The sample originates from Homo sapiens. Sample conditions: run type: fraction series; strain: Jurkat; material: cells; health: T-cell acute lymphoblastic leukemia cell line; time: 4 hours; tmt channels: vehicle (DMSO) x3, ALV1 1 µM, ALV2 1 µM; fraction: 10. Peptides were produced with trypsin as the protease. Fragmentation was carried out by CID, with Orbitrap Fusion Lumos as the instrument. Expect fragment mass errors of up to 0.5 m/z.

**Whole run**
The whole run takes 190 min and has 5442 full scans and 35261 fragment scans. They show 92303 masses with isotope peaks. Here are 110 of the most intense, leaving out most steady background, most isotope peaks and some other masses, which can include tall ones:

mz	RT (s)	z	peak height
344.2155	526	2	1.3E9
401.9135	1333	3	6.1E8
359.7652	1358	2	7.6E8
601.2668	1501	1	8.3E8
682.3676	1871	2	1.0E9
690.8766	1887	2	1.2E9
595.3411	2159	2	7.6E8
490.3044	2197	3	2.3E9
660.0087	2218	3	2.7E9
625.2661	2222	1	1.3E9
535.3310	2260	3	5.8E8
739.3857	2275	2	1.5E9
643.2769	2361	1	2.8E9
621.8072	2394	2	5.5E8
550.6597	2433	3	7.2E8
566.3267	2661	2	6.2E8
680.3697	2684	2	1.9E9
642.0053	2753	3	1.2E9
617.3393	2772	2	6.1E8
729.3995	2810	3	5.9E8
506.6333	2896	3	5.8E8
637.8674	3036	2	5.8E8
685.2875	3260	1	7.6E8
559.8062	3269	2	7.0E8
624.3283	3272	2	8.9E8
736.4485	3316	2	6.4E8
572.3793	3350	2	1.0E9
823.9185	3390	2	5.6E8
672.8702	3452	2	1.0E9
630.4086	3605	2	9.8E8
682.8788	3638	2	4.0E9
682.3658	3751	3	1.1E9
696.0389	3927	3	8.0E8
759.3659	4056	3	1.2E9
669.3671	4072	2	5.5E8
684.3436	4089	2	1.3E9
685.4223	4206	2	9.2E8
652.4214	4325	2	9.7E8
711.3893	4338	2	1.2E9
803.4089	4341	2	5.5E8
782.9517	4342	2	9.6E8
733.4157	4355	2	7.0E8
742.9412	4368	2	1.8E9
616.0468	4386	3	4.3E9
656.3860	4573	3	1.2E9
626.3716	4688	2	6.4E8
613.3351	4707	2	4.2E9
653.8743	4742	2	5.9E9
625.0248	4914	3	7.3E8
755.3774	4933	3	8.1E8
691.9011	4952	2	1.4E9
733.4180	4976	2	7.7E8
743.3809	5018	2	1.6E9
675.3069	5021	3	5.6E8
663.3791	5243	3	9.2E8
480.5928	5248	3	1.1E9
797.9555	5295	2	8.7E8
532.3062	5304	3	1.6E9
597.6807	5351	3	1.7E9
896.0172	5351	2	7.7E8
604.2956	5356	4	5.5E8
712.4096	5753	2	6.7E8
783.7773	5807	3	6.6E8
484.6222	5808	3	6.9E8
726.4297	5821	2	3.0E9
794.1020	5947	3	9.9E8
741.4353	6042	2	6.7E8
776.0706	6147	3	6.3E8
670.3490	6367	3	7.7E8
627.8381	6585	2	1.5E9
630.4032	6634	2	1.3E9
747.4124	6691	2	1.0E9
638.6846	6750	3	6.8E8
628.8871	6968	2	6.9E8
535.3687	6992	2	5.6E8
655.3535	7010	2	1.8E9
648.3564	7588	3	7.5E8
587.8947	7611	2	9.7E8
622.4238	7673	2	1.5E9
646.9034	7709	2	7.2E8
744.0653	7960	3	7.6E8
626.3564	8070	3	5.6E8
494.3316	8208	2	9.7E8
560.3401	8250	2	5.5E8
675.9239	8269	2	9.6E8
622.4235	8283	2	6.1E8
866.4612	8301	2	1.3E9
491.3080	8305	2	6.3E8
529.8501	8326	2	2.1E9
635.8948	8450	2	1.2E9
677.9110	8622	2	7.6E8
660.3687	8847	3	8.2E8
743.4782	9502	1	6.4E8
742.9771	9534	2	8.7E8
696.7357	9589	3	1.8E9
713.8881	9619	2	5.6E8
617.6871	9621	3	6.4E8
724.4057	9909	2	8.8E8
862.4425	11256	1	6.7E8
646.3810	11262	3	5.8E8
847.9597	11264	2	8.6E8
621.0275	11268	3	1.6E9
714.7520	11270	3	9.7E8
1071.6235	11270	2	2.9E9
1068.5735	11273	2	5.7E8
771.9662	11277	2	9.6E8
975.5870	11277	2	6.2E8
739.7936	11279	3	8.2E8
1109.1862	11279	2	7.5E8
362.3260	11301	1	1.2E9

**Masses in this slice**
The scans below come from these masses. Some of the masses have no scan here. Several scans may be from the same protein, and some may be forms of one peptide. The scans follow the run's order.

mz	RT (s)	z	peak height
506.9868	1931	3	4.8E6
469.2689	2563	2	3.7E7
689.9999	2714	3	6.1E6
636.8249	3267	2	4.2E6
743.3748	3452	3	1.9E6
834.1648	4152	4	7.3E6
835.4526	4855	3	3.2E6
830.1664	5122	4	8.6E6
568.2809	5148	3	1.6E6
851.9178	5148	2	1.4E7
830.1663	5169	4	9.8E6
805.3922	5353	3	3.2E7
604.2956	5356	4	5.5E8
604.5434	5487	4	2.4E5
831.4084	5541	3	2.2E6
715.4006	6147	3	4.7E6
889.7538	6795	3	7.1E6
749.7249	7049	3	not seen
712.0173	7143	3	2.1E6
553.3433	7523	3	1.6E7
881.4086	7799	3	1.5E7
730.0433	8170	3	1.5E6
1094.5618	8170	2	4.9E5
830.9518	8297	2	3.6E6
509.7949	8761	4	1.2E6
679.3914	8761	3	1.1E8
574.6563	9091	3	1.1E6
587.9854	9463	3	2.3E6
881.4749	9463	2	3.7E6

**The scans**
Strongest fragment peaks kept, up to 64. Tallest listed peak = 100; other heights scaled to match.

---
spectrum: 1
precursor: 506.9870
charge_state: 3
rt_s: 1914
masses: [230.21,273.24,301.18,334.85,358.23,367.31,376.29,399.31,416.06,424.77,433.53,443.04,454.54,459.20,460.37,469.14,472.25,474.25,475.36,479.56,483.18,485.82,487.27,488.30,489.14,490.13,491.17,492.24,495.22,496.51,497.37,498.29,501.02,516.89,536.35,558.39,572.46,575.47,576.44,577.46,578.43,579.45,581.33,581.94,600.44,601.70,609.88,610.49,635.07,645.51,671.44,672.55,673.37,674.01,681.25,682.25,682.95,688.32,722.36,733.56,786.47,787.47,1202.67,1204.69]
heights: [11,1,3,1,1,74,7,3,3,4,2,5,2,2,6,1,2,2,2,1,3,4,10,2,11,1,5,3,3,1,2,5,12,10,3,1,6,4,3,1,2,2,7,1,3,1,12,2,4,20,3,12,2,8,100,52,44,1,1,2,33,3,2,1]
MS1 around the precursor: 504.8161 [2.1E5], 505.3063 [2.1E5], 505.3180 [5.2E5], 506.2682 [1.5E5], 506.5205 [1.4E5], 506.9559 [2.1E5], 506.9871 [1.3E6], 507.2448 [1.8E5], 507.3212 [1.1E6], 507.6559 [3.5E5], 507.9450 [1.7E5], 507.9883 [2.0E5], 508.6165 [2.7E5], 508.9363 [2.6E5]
Peptide candidates:
* (tmt)-AGELADK(tmt)K(tmt) (99%)
Source protein: Probable ATP-dependent RNA helicase DDX23 (DDX23, Q9BUQ8)
Peaks accounted for: [(301.18, "b1"), (367.31, "y2++"), (376.29, "y1"), (424.77, "y3++"), (460.37, "y4++"), (487.27, "b3"), (488.30, "b3 M+1"), (501.02, "p-H2O+++"), (516.89, "y5++"), (581.33, "y6++"), (600.44, "b4"), (609.88, "y7++"), (671.44, "b5"), (733.56, "y2"), (786.47, "b6"), (787.47, "b6 M+1")]

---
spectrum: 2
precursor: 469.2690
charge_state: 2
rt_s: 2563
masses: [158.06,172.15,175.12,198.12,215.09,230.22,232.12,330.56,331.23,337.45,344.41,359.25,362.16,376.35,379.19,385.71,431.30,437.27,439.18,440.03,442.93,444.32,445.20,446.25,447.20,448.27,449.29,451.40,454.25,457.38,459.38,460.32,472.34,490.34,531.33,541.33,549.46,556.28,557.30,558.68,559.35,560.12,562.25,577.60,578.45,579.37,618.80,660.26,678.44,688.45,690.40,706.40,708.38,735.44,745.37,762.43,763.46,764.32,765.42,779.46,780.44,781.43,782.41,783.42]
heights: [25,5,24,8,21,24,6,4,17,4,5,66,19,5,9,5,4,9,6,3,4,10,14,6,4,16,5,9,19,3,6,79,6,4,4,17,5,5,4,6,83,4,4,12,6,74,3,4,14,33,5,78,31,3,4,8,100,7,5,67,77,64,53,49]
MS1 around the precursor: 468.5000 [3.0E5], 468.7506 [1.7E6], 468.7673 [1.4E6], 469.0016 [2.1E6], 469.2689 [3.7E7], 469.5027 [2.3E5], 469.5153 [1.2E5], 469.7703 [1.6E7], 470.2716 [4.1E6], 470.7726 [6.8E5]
Peptide candidates: unidentified

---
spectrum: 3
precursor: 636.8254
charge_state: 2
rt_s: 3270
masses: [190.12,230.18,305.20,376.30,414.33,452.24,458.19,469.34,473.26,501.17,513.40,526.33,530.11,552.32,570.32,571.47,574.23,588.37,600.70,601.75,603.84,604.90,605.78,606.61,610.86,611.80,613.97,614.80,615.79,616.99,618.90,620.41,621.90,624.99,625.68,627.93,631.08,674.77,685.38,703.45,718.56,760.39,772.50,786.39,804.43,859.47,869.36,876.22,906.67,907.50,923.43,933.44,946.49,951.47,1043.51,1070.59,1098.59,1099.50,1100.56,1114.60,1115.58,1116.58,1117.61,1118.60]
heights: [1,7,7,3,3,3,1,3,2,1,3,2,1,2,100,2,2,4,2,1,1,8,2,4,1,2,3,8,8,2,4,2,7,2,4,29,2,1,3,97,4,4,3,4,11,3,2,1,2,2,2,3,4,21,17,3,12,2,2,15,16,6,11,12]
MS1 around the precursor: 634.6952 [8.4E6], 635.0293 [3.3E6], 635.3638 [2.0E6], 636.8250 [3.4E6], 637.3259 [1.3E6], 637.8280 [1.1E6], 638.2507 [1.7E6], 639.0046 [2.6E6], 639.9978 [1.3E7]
Peptide candidates:
* (tmt)-PSSSDTFFR (99%)
Source protein: Bridge-like lipid transfer protein family member 3B (BLTP3B, A0JNW5)
Peaks accounted for: [(305.20, "y2-NH3"), (414.33, "b2"), (452.24, "y3-NH3"), (469.34, "y3"), (473.26, "a3"), (552.32, "y4-H2O"), (570.32, "y4"), (571.47, "y4 M+1"), (588.37, "b4"), (627.93, "p-H2O++"), (703.45, "b5"), (772.50, "y6"), (786.39, "b6-H2O"), (804.43, "b6"), (859.47, "y7"), (933.44, "b7-H2O"), (946.49, "y8"), (951.47, "b7"), (1070.59, "a8"), (1098.59, "b8"), (1099.50, "b8 M+1")]

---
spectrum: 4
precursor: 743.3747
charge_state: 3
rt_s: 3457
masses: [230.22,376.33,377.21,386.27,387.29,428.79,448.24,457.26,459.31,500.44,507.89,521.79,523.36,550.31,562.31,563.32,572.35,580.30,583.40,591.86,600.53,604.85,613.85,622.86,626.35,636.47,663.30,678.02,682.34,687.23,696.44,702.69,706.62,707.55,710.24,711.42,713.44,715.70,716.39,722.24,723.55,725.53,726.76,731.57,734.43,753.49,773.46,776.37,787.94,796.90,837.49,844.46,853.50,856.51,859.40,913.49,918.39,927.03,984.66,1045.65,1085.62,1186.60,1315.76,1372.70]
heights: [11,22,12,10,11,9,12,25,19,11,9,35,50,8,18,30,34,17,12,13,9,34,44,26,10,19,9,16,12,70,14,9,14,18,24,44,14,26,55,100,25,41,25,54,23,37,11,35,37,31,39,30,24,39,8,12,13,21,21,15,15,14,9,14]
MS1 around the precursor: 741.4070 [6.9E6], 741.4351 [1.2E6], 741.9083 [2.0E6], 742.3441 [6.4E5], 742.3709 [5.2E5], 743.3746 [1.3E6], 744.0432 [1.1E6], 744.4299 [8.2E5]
Peptide candidates:
* (tmt)-ESC(cam)GIHETTFNSIM(ox)K(tmt) (99%)
Source protein: Actin, cytoplasmic 2 (ACTG1, P63261) (or a close relative)
Peaks accounted for: [(376.33, "y1"), (457.26, "b6++"), (521.79, "b7++"), (523.36, "y2"), (563.32, "b8-H2O++"), (572.35, "b8++"), (613.85, "b9-H2O++"), (622.86, "b9++"), (636.47, "y3"), (663.30, "b4"), (696.44, "b10++"), (723.55, "y4"), (753.49, "b11++"), (776.37, "b5"), (787.94, "b12-H2O++"), (796.90, "b12++"), (837.49, "y5"), (844.46, "b13-H2O++"), (853.50, "b13++"), (913.49, "b6"), (984.66, "y6"), (1085.62, "y7"), (1186.60, "y8"), (1315.76, "y9")]

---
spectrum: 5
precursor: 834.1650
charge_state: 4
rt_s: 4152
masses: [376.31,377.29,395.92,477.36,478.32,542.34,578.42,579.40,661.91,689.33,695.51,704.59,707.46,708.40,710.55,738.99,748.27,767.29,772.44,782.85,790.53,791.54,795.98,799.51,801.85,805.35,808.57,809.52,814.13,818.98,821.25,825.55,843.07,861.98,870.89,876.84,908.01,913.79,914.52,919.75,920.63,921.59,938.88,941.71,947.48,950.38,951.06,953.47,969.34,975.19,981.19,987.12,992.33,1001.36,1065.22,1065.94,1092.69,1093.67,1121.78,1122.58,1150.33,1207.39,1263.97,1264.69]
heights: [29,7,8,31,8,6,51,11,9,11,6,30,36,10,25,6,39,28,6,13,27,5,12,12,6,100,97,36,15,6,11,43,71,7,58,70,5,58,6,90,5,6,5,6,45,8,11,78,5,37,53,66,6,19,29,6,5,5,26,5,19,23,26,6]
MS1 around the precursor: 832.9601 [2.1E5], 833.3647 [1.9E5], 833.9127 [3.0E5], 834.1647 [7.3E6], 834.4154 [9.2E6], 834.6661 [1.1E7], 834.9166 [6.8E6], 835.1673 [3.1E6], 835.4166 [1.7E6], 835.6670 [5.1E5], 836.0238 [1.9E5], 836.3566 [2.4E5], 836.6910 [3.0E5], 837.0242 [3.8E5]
Peptide candidates:
* (tmt)-QQHEM(ox)C(cam)LNHSNQFTQLGNITETTK(tmt) (99%)
Source protein: Coiled-coil and C2 domain-containing protein 1A (CC2D1A, Q6P1N0)
Peaks accounted for: [(376.31, "y1"), (377.29, "y1 M+1"), (477.36, "y2"), (478.32, "y2 M+1"), (578.42, "y3"), (579.40, "y3 M+1"), (707.46, "y4"), (708.40, "y4 M+1"), (710.55, "b15+++"), (748.27, "b16+++"), (767.29, "b17+++"), (790.53, "y5-H2O"), (805.35, "b18+++"), (808.57, "y5"), (809.52, "y5 M+1"), (843.07, "b19+++"), (876.84, "b12++ or b20+++"), (919.75, "b21+++"), (921.59, "y6"), (950.38, "b13++ or y22+++"), (953.47, "b22+++"), (1001.36, "b14++"), (1065.22, "b15++"), (1092.69, "y8"), (1121.78, "b16++"), (1150.33, "b17++"), (1207.39, "b18++"), (1263.97, "b19++")]

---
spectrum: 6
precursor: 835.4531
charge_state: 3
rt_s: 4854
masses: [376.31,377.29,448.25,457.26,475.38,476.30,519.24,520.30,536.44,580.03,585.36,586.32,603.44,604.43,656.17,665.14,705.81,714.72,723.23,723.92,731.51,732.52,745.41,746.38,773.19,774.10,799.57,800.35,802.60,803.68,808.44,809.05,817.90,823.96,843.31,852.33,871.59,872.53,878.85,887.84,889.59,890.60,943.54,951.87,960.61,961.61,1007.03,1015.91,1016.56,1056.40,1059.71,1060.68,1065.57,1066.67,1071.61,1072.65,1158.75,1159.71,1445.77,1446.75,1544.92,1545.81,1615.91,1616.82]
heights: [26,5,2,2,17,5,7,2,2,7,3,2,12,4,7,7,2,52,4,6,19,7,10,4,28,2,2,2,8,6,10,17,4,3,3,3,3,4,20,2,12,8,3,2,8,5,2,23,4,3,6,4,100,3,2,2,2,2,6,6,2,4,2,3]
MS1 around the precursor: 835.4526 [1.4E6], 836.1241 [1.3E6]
Peptide candidates:
* (tmt)-SMAPEPTQSSTVVASAQQVK(tmt) (99%)
Source protein: Bridge-like lipid transfer protein family member 3B (BLTP3B, A0JNW5)
Peaks accounted for: [(376.31, "y1"), (377.29, "y1 M+1"), (448.25, "b2"), (475.38, "y2"), (476.30, "y2 M+1"), (519.24, "b3"), (520.30, "b3 M+1"), (585.36, "y3-H2O"), (603.44, "y3"), (604.43, "y3 M+1"), (714.72, "b12-H2O++"), (731.51, "y4"), (732.52, "y4 M+1"), (745.41, "b5"), (746.38, "b5 M+1"), (773.19, "b13++ or y13-NH3++"), (802.60, "y5"), (808.44, "b14++"), (872.53, "y6-NH3"), (878.85, "b16-H2O++ or b16-NH3++"), (889.59, "y6"), (890.60, "y6 M+1"), (960.61, "y7"), (961.61, "y7 M+1"), (1015.91, "b18++"), (1059.71, "y8"), (1060.68, "y8 M+1"), (1071.61, "b8"), (1158.75, "y9"), (1159.71, "y9 M+1"), (1445.77, "b12"), (1446.75, "b12 M+1"), (1544.92, "b13"), (1615.91, "b14")]

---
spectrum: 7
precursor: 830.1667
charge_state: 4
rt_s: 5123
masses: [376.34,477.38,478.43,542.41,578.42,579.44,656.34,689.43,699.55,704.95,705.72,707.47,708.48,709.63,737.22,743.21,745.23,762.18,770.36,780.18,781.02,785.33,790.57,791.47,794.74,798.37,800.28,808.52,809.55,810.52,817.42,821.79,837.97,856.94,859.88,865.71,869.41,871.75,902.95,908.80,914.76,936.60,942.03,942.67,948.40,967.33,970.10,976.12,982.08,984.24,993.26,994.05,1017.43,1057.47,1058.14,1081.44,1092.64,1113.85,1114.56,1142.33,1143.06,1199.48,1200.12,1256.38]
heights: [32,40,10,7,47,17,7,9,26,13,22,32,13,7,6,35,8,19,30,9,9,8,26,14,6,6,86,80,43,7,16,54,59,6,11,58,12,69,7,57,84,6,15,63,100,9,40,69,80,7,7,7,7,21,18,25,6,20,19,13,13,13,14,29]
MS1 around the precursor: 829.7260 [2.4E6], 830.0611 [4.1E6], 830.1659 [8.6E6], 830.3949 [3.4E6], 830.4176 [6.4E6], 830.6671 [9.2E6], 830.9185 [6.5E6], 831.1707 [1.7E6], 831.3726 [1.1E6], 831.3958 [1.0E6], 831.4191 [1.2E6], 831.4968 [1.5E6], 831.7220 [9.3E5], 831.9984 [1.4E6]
Against scan 5, this peptide measures about 15.99 Da lighter. Recurring here: scan 5's y1, y2, y3, y4, y5 and y8. Shifted by that mass, divided by the ion's charge: scan 5's b14++ to 993.26, b15++ to 1057.47, b16++ to 1113.85, b17++ to 1142.33, b18++ to 1199.48.
Peptide candidates:
* (tmt)-QQHEMC(cam)LNHSNQFTQLGNITETTK(tmt) (99%)
Source protein: Coiled-coil and C2 domain-containing protein 1A (CC2D1A, Q6P1N0)
Peaks accounted for: [(376.34, "y1"), (477.38, "y2"), (478.43, "y2 M+1"), (578.42, "y3"), (579.44, "y3 M+1"), (689.43, "y4-H2O"), (707.47, "y4"), (708.48, "y4 M+1"), (790.57, "y5-H2O"), (808.52, "y5"), (809.55, "y5 M+1"), (942.67, "b13++"), (984.24, "b14-H2O++"), (993.26, "b14++"), (1057.47, "b15++"), (1081.44, "y17++"), (1092.64, "y8"), (1113.85, "b16++"), (1142.33, "b17++"), (1199.48, "b18++")]

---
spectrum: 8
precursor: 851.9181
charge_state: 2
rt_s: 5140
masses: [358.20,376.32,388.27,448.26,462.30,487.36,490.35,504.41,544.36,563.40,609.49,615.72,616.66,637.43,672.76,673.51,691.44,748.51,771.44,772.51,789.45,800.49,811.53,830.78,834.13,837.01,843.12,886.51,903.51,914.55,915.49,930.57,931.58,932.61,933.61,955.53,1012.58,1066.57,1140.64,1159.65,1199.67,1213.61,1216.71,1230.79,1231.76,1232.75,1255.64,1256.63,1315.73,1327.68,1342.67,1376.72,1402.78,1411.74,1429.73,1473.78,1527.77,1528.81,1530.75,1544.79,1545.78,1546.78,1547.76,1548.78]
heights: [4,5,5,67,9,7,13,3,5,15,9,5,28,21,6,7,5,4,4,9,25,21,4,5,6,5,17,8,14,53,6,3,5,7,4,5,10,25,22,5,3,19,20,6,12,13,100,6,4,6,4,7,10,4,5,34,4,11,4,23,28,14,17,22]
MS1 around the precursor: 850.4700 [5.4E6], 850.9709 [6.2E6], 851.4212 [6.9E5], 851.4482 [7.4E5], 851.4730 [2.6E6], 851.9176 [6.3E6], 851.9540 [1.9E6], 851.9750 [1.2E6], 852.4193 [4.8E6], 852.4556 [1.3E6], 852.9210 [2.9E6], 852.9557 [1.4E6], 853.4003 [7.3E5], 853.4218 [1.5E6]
Peptide candidates:
* (tmt)-PYFYNPEDSSVR (99%)
Source protein: Rho GTPase-activating protein 27 (ARHGAP27, Q6ZUM4)
Peaks accounted for: [(448.26, "y4"), (462.30, "a2"), (490.35, "b2"), (563.40, "y5"), (609.49, "a3"), (637.43, "b3"), (771.44, "y7-H2O"), (772.51, "a4"), (789.45, "y7"), (800.49, "b4"), (843.12, "p-H2O++"), (886.51, "a5 or y8-NH3"), (903.51, "y8"), (914.55, "b5"), (915.49, "b5 M+1"), (1066.57, "y9"), (1140.64, "b7"), (1213.61, "y10"), (1255.64, "b8"), (1256.63, "b8 M+1"), (1342.67, "b9"), (1376.72, "y11"), (1411.74, "b10-H2O"), (1429.73, "b10"), (1528.81, "b11")]

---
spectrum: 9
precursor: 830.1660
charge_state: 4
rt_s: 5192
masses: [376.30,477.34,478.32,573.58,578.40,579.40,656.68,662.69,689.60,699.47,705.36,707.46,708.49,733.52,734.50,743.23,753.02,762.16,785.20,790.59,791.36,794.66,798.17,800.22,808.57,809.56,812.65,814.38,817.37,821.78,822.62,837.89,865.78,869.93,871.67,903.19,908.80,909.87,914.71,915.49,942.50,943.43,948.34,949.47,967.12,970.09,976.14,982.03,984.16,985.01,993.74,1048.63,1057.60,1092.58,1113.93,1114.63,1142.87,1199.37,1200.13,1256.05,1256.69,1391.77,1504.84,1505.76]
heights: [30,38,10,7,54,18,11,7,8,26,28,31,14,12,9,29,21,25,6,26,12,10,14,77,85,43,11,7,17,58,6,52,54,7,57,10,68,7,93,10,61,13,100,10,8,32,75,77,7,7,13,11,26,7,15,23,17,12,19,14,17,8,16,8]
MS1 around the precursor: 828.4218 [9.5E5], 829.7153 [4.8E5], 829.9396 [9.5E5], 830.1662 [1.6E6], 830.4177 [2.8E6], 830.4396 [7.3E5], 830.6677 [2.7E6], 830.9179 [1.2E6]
The same precursor as scan 7. The peaks in common include that scan's b16++, b18++, y1, y2, y3, y4, y5 and y8.
Peptide candidates:
* (tmt)-QQHEMC(cam)LNHSNQFTQLGNITETTK(tmt) (99%)
Source protein: Coiled-coil and C2 domain-containing protein 1A (CC2D1A, Q6P1N0)
Peaks accounted for: [(376.30, "y1"), (477.34, "y2"), (478.32, "y2 M+1"), (578.40, "y3"), (579.40, "y3 M+1"), (705.36, "b15+++"), (707.46, "y4"), (708.49, "y4 M+1"), (808.57, "y5"), (809.56, "y5 M+1"), (812.65, "y19+++"), (942.50, "b13++"), (984.16, "b14-H2O++"), (1092.58, "y8"), (1113.93, "b16++"), (1199.37, "b18++"), (1256.05, "b19++")]

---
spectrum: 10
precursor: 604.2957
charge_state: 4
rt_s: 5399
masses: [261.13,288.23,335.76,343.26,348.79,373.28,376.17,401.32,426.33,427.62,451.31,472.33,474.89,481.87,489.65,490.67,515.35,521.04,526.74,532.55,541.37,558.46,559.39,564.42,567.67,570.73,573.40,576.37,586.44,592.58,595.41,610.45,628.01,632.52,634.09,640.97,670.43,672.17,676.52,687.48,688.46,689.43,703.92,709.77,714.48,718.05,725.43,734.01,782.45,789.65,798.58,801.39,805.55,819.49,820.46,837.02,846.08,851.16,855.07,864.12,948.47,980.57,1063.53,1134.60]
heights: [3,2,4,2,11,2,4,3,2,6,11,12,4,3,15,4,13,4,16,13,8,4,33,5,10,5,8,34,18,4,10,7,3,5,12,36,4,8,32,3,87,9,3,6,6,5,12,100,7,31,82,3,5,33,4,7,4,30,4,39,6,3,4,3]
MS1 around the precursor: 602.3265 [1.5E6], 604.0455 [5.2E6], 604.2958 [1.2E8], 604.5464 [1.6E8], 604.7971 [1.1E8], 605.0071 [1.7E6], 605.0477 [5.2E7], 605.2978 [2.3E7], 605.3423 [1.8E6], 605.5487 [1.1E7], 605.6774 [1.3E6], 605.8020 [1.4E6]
Peptide candidates:
* (tmt)-LESEMEDAYHEHQANLLR (99%)
Source protein: Splicing factor, proline- and glutamine-rich (SFPQ, P23246)
Peaks accounted for: [(288.23, "y2"), (343.26, "b1"), (401.32, "y3"), (426.33, "y7++"), (451.31, "y11+++"), (472.33, "b2"), (489.65, "y12+++"), (515.35, "y4"), (526.74, "y13-H2O+++"), (532.55, "b7++ or y13+++"), (541.37, "b3-H2O"), (559.39, "b3 or y9++"), (567.67, "b12+++ or b8++"), (576.37, "y14+++"), (586.44, "y5"), (634.09, "b14+++"), (640.97, "y10++"), (670.43, "b4-H2O"), (676.52, "y11++"), (688.46, "b4"), (689.43, "b4 M+1"), (714.48, "y6"), (718.05, "b10++"), (734.01, "y12++"), (782.45, "b11++"), (798.58, "y13++"), (819.49, "b5"), (820.46, "b5 M+1"), (851.16, "b12++"), (864.12, "y14++"), (948.47, "b6"), (980.57, "y8"), (1063.53, "b7"), (1134.60, "b8")]

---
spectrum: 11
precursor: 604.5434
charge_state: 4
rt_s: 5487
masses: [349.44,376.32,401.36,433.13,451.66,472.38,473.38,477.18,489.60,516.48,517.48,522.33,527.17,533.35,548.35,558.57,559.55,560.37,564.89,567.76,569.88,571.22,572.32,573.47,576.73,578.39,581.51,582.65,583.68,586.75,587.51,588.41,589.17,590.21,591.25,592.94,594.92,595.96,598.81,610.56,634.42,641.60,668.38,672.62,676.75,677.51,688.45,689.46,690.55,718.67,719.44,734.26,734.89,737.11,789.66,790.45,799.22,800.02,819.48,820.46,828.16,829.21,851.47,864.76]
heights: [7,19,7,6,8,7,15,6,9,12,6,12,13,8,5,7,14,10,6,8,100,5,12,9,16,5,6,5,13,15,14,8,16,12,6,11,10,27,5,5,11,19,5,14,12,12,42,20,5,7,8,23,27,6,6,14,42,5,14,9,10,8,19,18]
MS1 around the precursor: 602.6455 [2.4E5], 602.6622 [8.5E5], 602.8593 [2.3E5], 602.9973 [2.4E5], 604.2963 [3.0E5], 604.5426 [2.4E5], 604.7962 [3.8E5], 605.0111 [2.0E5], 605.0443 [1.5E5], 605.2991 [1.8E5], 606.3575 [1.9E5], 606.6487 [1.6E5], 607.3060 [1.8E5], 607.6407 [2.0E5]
Relative to scan 10, this peptide measures about 0.99 Da heavier. Shared peaks include that scan's b2, b4, b5 and y3.
Peptide candidates:
* (tmt)-LESEMEDAYHEHQAN(deam)LLR (85%)
Source protein: Splicing factor, proline- and glutamine-rich (SFPQ, P23246)
Peaks accounted for: [(401.36, "y3"), (472.38, "b2"), (516.48, "y4"), (559.55, "b3"), (641.60, "y10++"), (688.45, "b4"), (689.46, "b4 M+1"), (799.22, "y13++"), (819.48, "b5"), (820.46, "b5 M+1"), (864.76, "y14++")]

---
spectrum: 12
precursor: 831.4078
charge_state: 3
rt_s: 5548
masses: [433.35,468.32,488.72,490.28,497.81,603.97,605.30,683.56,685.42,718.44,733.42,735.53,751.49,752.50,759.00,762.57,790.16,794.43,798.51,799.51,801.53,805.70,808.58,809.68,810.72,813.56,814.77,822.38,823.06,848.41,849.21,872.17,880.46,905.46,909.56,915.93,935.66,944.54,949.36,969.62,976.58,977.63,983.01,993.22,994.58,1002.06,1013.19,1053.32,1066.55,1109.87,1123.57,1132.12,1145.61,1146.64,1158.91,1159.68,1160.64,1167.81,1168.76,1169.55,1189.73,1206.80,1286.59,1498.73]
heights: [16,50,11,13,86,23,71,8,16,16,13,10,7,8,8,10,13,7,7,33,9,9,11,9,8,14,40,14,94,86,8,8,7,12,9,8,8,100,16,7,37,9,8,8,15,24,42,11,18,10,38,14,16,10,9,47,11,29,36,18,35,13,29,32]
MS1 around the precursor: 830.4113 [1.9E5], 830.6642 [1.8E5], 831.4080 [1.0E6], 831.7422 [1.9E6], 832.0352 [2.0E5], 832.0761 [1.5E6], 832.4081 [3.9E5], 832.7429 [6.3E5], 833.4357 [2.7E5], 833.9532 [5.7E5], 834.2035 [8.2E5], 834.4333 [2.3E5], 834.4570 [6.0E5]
Peptide candidates:
* (tmt)-MEDGADGAFYPDEIQRPPVR (99%)
Source protein: Isoform 2 of Tax1-binding protein 1 (TAX1BP1, Q86VP1-2)
Peaks accounted for: [(433.35, "y7++"), (468.32, "y4"), (490.28, "b2"), (497.81, "y8++"), (603.97, "y10++"), (605.30, "b3"), (683.56, "b11-H2O++"), (685.42, "y11++"), (733.42, "b5"), (735.53, "y6-NH3"), (752.50, "y6"), (759.00, "y12++"), (794.43, "y13++"), (814.77, "b13++"), (823.06, "y14++"), (848.41, "b6"), (880.46, "y15++"), (905.46, "b7"), (915.93, "y16++"), (935.66, "y17-H2O++"), (944.54, "y17++"), (976.58, "b8 or y8-H2O"), (993.22, "y18-H2O++"), (994.58, "y8"), (1002.06, "y18++"), (1013.19, "b16++"), (1066.55, "y19++"), (1123.57, "b9"), (1159.68, "b19++"), (1206.80, "y10"), (1286.59, "b10"), (1498.73, "b12")]

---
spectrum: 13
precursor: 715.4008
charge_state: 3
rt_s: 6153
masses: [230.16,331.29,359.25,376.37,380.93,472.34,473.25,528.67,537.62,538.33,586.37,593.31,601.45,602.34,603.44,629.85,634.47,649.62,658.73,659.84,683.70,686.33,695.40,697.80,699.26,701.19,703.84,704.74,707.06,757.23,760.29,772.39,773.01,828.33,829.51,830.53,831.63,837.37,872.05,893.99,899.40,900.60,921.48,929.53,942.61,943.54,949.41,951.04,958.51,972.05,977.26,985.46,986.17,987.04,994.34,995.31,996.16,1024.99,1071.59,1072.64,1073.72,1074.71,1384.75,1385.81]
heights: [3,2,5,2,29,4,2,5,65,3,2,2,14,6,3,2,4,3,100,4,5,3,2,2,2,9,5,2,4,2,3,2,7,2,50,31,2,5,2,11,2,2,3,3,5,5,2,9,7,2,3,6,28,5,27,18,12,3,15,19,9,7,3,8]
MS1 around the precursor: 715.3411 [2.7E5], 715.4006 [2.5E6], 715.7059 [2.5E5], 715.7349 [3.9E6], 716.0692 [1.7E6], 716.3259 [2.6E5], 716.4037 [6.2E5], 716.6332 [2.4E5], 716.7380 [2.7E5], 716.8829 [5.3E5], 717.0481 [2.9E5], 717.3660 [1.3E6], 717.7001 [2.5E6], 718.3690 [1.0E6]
Peptide candidates:
* (tmt)-EIEIDIEPTDK(tmt)VER (95%)
Source protein: Ubiquitin-like protein NEDD8 (NEDD8, Q15843)
Peaks accounted for: [(331.29, "a1"), (359.25, "b1"), (380.93, "y4++"), (472.34, "b2"), (537.62, "y7++"), (601.45, "b3"), (602.34, "b3 M+1"), (658.73, "y9++"), (829.51, "b5"), (830.53, "b5 M+1"), (893.99, "y13++"), (942.61, "b6"), (1071.59, "b7"), (1384.75, "b10")]

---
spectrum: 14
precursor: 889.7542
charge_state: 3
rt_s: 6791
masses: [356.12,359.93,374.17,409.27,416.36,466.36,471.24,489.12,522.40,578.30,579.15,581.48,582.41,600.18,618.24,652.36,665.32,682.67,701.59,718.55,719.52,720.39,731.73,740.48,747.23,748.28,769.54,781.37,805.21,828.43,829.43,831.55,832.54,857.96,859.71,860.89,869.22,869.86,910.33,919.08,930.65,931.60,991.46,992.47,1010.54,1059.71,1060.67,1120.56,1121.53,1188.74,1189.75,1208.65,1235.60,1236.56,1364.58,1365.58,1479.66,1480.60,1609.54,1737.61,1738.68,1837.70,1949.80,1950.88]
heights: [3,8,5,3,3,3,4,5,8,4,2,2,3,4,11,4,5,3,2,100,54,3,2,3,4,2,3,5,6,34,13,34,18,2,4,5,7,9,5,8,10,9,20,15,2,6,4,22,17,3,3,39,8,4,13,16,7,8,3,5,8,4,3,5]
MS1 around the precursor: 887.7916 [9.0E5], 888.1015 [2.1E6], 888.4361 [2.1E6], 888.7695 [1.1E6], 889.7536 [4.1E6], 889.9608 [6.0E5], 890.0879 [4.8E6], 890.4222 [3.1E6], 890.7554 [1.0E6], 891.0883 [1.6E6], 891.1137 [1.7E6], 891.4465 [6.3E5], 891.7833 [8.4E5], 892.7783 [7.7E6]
Peptide candidates:
* (tmt)-STC(cam)SYYEDEDEEVLPVLRPH (99%)
Source protein: Nuclear receptor coactivator 7 (NCOA7, Q8NI08)
Peaks accounted for: [(359.93, "y6++"), (409.27, "y3"), (416.36, "y7++"), (522.40, "y4"), (578.30, "b3"), (618.24, "b8++"), (652.36, "y11++"), (665.32, "b4"), (718.55, "y6"), (719.52, "y6 M+1"), (740.48, "b10++"), (828.43, "b5"), (829.43, "b5 M+1"), (831.55, "y7"), (832.54, "y7 M+1"), (919.08, "b13++"), (930.65, "y8"), (991.46, "b6"), (992.47, "b6 M+1"), (1059.71, "y9"), (1060.67, "y9 M+1"), (1120.56, "b7"), (1121.53, "b7 M+1"), (1188.74, "y10"), (1189.75, "y10 M+1"), (1235.60, "b8"), (1236.56, "b8 M+1"), (1364.58, "b9"), (1479.66, "b10"), (1737.61, "b12"), (1949.80, "b14")]

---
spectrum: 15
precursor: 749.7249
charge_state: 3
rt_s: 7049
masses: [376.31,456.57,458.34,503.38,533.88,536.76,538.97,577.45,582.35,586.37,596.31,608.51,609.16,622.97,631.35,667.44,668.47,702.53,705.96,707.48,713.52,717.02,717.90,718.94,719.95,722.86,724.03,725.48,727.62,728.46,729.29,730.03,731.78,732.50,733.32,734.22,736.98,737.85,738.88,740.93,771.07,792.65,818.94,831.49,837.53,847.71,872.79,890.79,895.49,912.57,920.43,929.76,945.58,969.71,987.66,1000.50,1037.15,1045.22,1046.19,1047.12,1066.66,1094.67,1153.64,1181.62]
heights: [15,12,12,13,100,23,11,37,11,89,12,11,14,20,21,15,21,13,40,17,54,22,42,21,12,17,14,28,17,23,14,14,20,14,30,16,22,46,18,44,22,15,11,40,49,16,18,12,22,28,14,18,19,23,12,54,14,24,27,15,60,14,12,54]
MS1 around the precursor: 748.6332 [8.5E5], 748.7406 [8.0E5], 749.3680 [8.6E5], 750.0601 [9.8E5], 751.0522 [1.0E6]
Peptide candidates:
* (tmt)-PQMPPGPC(cam)SPGPLAQLQSR (99%)
Source protein: Coiled-coil and C2 domain-containing protein 1A (CC2D1A, Q6P1N0)
Peaks accounted for: [(503.38, "y4"), (533.88, "y10++"), (577.45, "y11++"), (586.37, "b3"), (631.35, "y5"), (668.47, "b11++"), (702.53, "y6"), (705.96, "y13++"), (717.02, "b12++"), (831.49, "y16++"), (837.53, "b6"), (912.57, "y8"), (929.76, "b16++"), (969.71, "y9"), (1037.15, "b18++"), (1066.66, "y10"), (1094.67, "b8"), (1153.64, "y11"), (1181.62, "b9")]

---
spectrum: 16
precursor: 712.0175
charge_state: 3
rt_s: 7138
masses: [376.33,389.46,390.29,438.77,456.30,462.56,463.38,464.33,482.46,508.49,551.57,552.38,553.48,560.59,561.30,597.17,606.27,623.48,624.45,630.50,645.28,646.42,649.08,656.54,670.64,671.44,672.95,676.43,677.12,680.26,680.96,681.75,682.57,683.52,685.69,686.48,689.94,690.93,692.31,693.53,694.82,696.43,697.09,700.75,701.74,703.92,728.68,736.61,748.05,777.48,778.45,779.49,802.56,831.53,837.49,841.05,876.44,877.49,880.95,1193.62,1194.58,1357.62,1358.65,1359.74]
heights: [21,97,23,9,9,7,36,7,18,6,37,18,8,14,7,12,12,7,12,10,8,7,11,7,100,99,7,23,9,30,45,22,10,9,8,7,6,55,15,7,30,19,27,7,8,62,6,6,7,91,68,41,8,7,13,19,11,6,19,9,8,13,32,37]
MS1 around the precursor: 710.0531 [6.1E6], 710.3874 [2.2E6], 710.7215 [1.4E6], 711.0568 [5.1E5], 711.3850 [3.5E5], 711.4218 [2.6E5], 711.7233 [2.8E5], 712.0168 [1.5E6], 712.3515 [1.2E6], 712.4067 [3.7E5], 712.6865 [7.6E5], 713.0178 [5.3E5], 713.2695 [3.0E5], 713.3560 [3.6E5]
Peptide candidates:
* (tmt)-EQELFSC(cam)SFPGC(cam)SK(tmt) (99%)
Source protein: Zinc finger X-linked protein ZXDA (ZXDA, P98168) (or a close relative)
Peaks accounted for: [(376.33, "y1"), (389.46, "y5++"), (463.38, "y2"), (464.33, "y2 M+1"), (482.46, "b6++"), (606.27, "y3-NH3 or b8++"), (623.48, "y3"), (670.64, "b9-H2O++"), (680.26, "y4"), (777.48, "y5"), (876.44, "b5"), (877.49, "b5 M+1"), (1357.62, "b9")]

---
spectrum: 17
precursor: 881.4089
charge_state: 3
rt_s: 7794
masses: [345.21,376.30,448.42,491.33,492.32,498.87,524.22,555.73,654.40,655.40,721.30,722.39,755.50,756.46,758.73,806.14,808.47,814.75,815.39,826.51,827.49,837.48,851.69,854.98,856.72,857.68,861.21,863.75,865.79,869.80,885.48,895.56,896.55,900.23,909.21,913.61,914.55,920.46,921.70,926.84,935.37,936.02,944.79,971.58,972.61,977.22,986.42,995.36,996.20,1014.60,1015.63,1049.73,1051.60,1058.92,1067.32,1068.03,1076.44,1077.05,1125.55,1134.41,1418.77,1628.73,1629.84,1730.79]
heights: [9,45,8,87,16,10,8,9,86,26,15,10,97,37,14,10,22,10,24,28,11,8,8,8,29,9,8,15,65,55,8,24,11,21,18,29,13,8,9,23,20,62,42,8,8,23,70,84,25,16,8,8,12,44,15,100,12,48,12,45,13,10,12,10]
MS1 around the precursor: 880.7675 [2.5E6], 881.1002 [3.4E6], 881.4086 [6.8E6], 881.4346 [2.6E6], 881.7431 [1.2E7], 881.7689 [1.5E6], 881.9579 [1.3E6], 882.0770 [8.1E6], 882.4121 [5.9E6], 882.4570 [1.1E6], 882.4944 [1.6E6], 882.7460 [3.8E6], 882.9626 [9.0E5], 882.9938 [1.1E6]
Peptide candidates:
* DAEAHPWLSDYDDLTSATYDK(tmt) (99%)
Source protein: Peroxisomal targeting signal 1 receptor (PEX5, P50542)
Peaks accounted for: [(376.30, "y1"), (491.33, "y2"), (492.32, "y2 M+1"), (524.22, "b5"), (654.40, "y3"), (655.40, "y3 M+1"), (755.50, "y4"), (756.46, "y4 M+1"), (758.73, "b13++"), (806.14, "b14-H2O++"), (808.47, "y5-H2O"), (814.75, "b14++"), (826.51, "y5"), (827.49, "y5 M+1"), (865.79, "b15++"), (895.56, "y6-H2O"), (896.55, "y6-H2O M+1"), (909.21, "b16++"), (913.61, "y6"), (914.55, "y6 M+1"), (920.46, "b8"), (935.37, "b17-H2O++"), (944.79, "b17++"), (995.36, "b18++"), (1014.60, "y7"), (1015.63, "y7 M+1"), (1076.44, "b19++"), (1134.41, "b20++"), (1628.73, "b14")]

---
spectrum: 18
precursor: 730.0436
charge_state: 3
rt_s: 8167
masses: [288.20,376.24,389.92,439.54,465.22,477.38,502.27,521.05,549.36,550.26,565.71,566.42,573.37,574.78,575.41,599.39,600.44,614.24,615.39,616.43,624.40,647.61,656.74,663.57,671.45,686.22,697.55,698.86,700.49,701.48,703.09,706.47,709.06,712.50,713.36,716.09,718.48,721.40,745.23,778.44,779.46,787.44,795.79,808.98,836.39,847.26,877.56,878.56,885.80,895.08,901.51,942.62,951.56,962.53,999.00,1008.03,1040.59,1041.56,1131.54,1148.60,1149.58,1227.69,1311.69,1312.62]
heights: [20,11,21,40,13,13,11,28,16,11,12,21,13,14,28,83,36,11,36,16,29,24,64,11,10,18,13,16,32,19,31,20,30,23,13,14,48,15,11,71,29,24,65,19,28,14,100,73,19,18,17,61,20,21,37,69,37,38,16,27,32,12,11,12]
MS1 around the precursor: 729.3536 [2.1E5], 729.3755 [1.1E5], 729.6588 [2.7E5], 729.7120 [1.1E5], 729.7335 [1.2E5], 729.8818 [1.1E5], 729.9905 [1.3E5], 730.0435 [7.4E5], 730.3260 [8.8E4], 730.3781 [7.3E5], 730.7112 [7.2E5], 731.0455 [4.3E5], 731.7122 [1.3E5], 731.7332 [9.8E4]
Peptide candidates:
* (tmt)-GNTLYVYGEDM(ox)TPTLLR (99%)
Source protein: Negative elongation factor E (NELFE, P18615)
Peaks accounted for: [(288.20, "y2"), (502.27, "b3 or y4"), (549.36, "b8++"), (574.78, "y10++"), (599.39, "y5"), (600.44, "y5 M+1"), (615.39, "b4"), (616.43, "b4 M+1"), (656.74, "y11++"), (671.45, "b10++"), (700.49, "y6"), (701.48, "y6 M+1"), (778.44, "b5"), (779.46, "b5 M+1"), (787.44, "y13++"), (795.79, "b12++"), (877.56, "b6"), (962.53, "y8"), (1040.59, "b7"), (1131.54, "y10-NH3"), (1148.60, "y10"), (1311.69, "y11")]

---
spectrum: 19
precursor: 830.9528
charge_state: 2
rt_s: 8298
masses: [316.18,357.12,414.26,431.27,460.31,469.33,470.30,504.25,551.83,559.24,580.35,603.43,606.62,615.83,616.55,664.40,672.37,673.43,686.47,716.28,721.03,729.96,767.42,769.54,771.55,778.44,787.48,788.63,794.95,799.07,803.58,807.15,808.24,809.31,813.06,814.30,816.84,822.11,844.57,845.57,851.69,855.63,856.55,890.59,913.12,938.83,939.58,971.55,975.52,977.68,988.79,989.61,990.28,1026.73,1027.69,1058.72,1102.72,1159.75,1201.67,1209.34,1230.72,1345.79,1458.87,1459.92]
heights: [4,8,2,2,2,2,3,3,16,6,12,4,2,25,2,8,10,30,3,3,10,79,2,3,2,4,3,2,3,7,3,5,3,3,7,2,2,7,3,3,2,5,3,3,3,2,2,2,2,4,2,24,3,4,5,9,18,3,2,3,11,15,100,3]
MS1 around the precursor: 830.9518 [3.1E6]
Peptide candidates:
* (tmt)-LASTNSSVLGADLPS (99%)
Source protein: Treacle protein (TCOF1, Q13428)
Peaks accounted for: [(316.18, "y3"), (431.27, "y4"), (559.24, "y6"), (672.37, "y7"), (771.55, "y8"), (803.58, "b6"), (822.11, "p-H2O++"), (890.59, "b7"), (971.55, "b8-H2O"), (989.61, "b8"), (1102.72, "b9"), (1159.75, "b10"), (1230.72, "b11"), (1345.79, "b12"), (1458.87, "b13"), (1459.92, "b13 M+1")]

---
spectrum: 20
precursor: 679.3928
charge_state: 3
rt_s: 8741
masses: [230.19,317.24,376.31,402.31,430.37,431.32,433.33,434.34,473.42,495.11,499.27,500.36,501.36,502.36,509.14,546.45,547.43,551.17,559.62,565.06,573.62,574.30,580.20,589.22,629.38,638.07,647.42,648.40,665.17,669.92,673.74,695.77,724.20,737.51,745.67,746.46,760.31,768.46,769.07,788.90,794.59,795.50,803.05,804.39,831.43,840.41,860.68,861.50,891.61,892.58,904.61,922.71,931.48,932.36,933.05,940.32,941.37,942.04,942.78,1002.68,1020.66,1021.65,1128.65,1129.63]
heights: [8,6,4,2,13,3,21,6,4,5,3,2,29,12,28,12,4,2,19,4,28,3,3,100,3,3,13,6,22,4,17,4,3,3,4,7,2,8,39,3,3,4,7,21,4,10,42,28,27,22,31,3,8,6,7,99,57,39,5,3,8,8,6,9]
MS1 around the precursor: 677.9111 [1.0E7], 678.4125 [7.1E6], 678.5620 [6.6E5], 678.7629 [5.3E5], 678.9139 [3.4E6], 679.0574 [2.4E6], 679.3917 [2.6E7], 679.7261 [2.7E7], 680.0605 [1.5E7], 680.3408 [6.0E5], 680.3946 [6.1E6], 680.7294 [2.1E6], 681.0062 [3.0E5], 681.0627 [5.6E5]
Peptide candidates:
* (tmt)-SLAPFDREPFTLGK(tmt) (99%)
Source protein: Lymphocyte cytosolic protein 2 (LCP2, Q13094)
Peaks accounted for: [(317.24, "b1"), (376.31, "y1"), (402.31, "a2"), (430.37, "b2"), (431.32, "b2 M+1"), (433.33, "y2"), (434.34, "y2 M+1"), (473.42, "a3"), (501.36, "b3"), (502.36, "b3 M+1"), (509.14, "b7++"), (546.45, "y3"), (547.43, "y3 M+1"), (573.62, "b8++"), (589.22, "y8++"), (647.42, "y4"), (648.40, "y4 M+1"), (673.74, "p-H2O+++"), (768.46, "y11++"), (794.59, "y5"), (804.39, "y12++"), (860.68, "y13++"), (891.61, "y6"), (1002.68, "y7-H2O"), (1020.66, "y7"), (1128.65, "b8-NH3")]

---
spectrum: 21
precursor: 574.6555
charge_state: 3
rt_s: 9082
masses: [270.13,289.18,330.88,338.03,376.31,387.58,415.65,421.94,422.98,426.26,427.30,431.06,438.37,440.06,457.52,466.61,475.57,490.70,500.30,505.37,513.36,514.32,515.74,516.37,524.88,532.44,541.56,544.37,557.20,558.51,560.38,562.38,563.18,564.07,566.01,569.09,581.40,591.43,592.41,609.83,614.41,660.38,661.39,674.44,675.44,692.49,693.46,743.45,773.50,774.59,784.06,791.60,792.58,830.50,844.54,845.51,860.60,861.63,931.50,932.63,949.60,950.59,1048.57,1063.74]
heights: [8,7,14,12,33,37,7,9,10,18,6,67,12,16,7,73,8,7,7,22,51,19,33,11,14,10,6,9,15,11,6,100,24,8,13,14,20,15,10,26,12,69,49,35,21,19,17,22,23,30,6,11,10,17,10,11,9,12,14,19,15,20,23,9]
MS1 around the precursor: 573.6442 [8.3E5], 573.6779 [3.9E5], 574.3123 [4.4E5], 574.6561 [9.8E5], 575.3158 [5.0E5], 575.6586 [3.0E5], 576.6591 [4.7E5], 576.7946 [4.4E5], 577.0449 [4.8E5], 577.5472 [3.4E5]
Peptide candidates:
* (tmt)-TFITVSALFSHNR (99%)
Source protein: Zinc finger X-linked protein ZXDA (ZXDA, P98168) (or a close relative)
Peaks accounted for: [(289.18, "y2"), (330.88, "y5++"), (387.58, "y6++"), (415.65, "y11+++"), (422.98, "y7++"), (426.26, "y3"), (427.30, "y3 M+1"), (431.06, "b6-H2O++"), (440.06, "b6++"), (457.52, "y8-H2O++"), (466.61, "y8++ or b7-H2O++"), (475.57, "b7++"), (513.36, "y4"), (514.32, "y4 M+1"), (515.74, "y9++"), (591.43, "b3"), (660.38, "y5"), (674.44, "b4-H2O"), (692.49, "b4"), (773.50, "y6"), (774.59, "b12++"), (791.60, "b5"), (844.54, "y7"), (860.60, "b6-H2O"), (931.50, "y8"), (949.60, "b7")]

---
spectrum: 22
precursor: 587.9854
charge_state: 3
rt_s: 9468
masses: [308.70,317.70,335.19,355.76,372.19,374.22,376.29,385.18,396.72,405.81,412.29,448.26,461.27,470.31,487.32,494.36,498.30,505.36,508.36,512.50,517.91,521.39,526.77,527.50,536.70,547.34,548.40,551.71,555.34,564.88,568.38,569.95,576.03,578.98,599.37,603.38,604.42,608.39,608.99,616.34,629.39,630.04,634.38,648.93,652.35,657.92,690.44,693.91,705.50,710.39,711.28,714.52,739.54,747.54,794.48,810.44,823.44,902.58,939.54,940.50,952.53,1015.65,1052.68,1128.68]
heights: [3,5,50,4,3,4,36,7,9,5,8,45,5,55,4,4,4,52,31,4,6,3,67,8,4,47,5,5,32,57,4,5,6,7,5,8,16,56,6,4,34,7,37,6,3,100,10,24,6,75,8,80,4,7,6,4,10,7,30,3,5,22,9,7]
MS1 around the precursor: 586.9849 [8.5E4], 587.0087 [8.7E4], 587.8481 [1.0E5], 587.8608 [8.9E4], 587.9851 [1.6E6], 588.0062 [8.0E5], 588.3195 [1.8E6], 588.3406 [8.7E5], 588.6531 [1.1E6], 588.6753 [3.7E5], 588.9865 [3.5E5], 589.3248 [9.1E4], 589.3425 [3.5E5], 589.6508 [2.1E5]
Peptide candidates:
* (tmt)-DPLPSAELYVLC(cam)R (99%)
Source protein: Probable bifunctional dTTP/UTP pyrophosphatase/methyltransferase protein (ASMTL, O95671)
Peaks accounted for: [(335.19, "y2"), (355.76, "y5++"), (396.72, "b6-H2O++"), (405.81, "b6++"), (412.29, "y6++"), (448.26, "y3"), (461.27, "b7-H2O++"), (470.31, "b7++"), (512.50, "y8++"), (526.77, "b8++"), (547.34, "y4"), (548.40, "y4 M+1"), (555.34, "b3"), (599.37, "b9-H2O++"), (604.42, "y10++"), (608.39, "b9++"), (634.38, "b4-H2O"), (648.93, "b10-H2O++"), (657.92, "b10++"), (710.39, "y5"), (711.28, "y5 M+1"), (714.52, "b11++"), (739.54, "b5"), (794.48, "b12++"), (810.44, "b6"), (823.44, "y6"), (939.54, "b7"), (940.50, "b7 M+1"), (952.53, "y7"), (1052.68, "b8")]

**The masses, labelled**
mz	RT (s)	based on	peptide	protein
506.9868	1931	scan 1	(tmt)-AGELADK(tmt)K(tmt)	DDX23
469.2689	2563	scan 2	not assigned	-
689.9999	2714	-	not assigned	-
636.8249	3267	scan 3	(tmt)-PSSSDTFFR	BLTP3B
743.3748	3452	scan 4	(tmt)-ESC(cam)GIHETTFNSIM(ox)K(tmt)	ACTG1 (or a close relative)
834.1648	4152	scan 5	(tmt)-QQHEM(ox)C(cam)LNHSNQFTQLGNITETTK(tmt)	CC2D1A
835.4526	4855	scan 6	(tmt)-SMAPEPTQSSTVVASAQQVK(tmt)	BLTP3B
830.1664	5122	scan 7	(tmt)-QQHEMC(cam)LNHSNQFTQLGNITETTK(tmt)	CC2D1A
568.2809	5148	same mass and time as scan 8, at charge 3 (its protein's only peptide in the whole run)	(tmt)-PYFYNPEDSSVR	ARHGAP27 (rests on one peptide)
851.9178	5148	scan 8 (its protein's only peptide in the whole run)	(tmt)-PYFYNPEDSSVR	ARHGAP27 (rests on one peptide)
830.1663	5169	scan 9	(tmt)-QQHEMC(cam)LNHSNQFTQLGNITETTK(tmt)	CC2D1A
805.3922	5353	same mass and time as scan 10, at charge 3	(tmt)-LESEMEDAYHEHQANLLR	SFPQ
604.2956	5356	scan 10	(tmt)-LESEMEDAYHEHQANLLR	SFPQ
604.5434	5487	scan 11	(tmt)-LESEMEDAYHEHQAN(deam)LLR	SFPQ
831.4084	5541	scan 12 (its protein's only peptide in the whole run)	(tmt)-MEDGADGAFYPDEIQRPPVR	TAX1BP1 (rests on one peptide)
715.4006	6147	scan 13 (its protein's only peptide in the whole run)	(tmt)-EIEIDIEPTDK(tmt)VER	NEDD8 (rests on one peptide)
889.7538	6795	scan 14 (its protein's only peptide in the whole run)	(tmt)-STC(cam)SYYEDEDEEVLPVLRPH	NCOA7 (rests on one peptide)
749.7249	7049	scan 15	(tmt)-PQMPPGPC(cam)SPGPLAQLQSR	CC2D1A
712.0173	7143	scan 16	(tmt)-EQELFSC(cam)SFPGC(cam)SK(tmt)	ZXDA (or a close relative)
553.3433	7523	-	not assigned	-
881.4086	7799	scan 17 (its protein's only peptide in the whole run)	DAEAHPWLSDYDDLTSATYDK(tmt)	PEX5 (rests on one peptide)
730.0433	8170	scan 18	(tmt)-GNTLYVYGEDM(ox)TPTLLR	NELFE
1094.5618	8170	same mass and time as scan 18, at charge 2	(tmt)-GNTLYVYGEDM(ox)TPTLLR	NELFE
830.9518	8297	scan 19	(tmt)-LASTNSSVLGADLPS	TCOF1
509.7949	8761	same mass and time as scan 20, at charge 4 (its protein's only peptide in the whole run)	(tmt)-SLAPFDREPFTLGK(tmt)	LCP2 (rests on one peptide)
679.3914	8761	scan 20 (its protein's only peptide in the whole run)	(tmt)-SLAPFDREPFTLGK(tmt)	LCP2 (rests on one peptide)
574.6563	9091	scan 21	(tmt)-TFITVSALFSHNR	ZXDA (or a close relative)
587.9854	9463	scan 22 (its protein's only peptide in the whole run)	(tmt)-DPLPSAELYVLC(cam)R	ASMTL (rests on one peptide)
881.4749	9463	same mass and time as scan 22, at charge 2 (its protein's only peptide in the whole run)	(tmt)-DPLPSAELYVLC(cam)R	ASMTL (rests on one peptide)

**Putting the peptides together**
- Scans 3 and 6: 2 peptides of Bridge-like lipid transfer protein family member 3B (BLTP3B, A0JNW5). These scans cover residues 273-292 and 787-795 of its 1464 residues.
- Scans 5, 7, 9 and 15: 2 peptides of Coiled-coil and C2 domain-containing protein 1A (CC2D1A, Q6P1N0). These scans cover residues 245-263 and 585-608 of its 951 residues.
- Scans 16 and 21: 2 peptides of Zinc finger X-linked protein ZXDA (ZXDA, P98168). These scans cover residues 399-411 and 416-429 of its 799 residues. Each could also come from a close relative.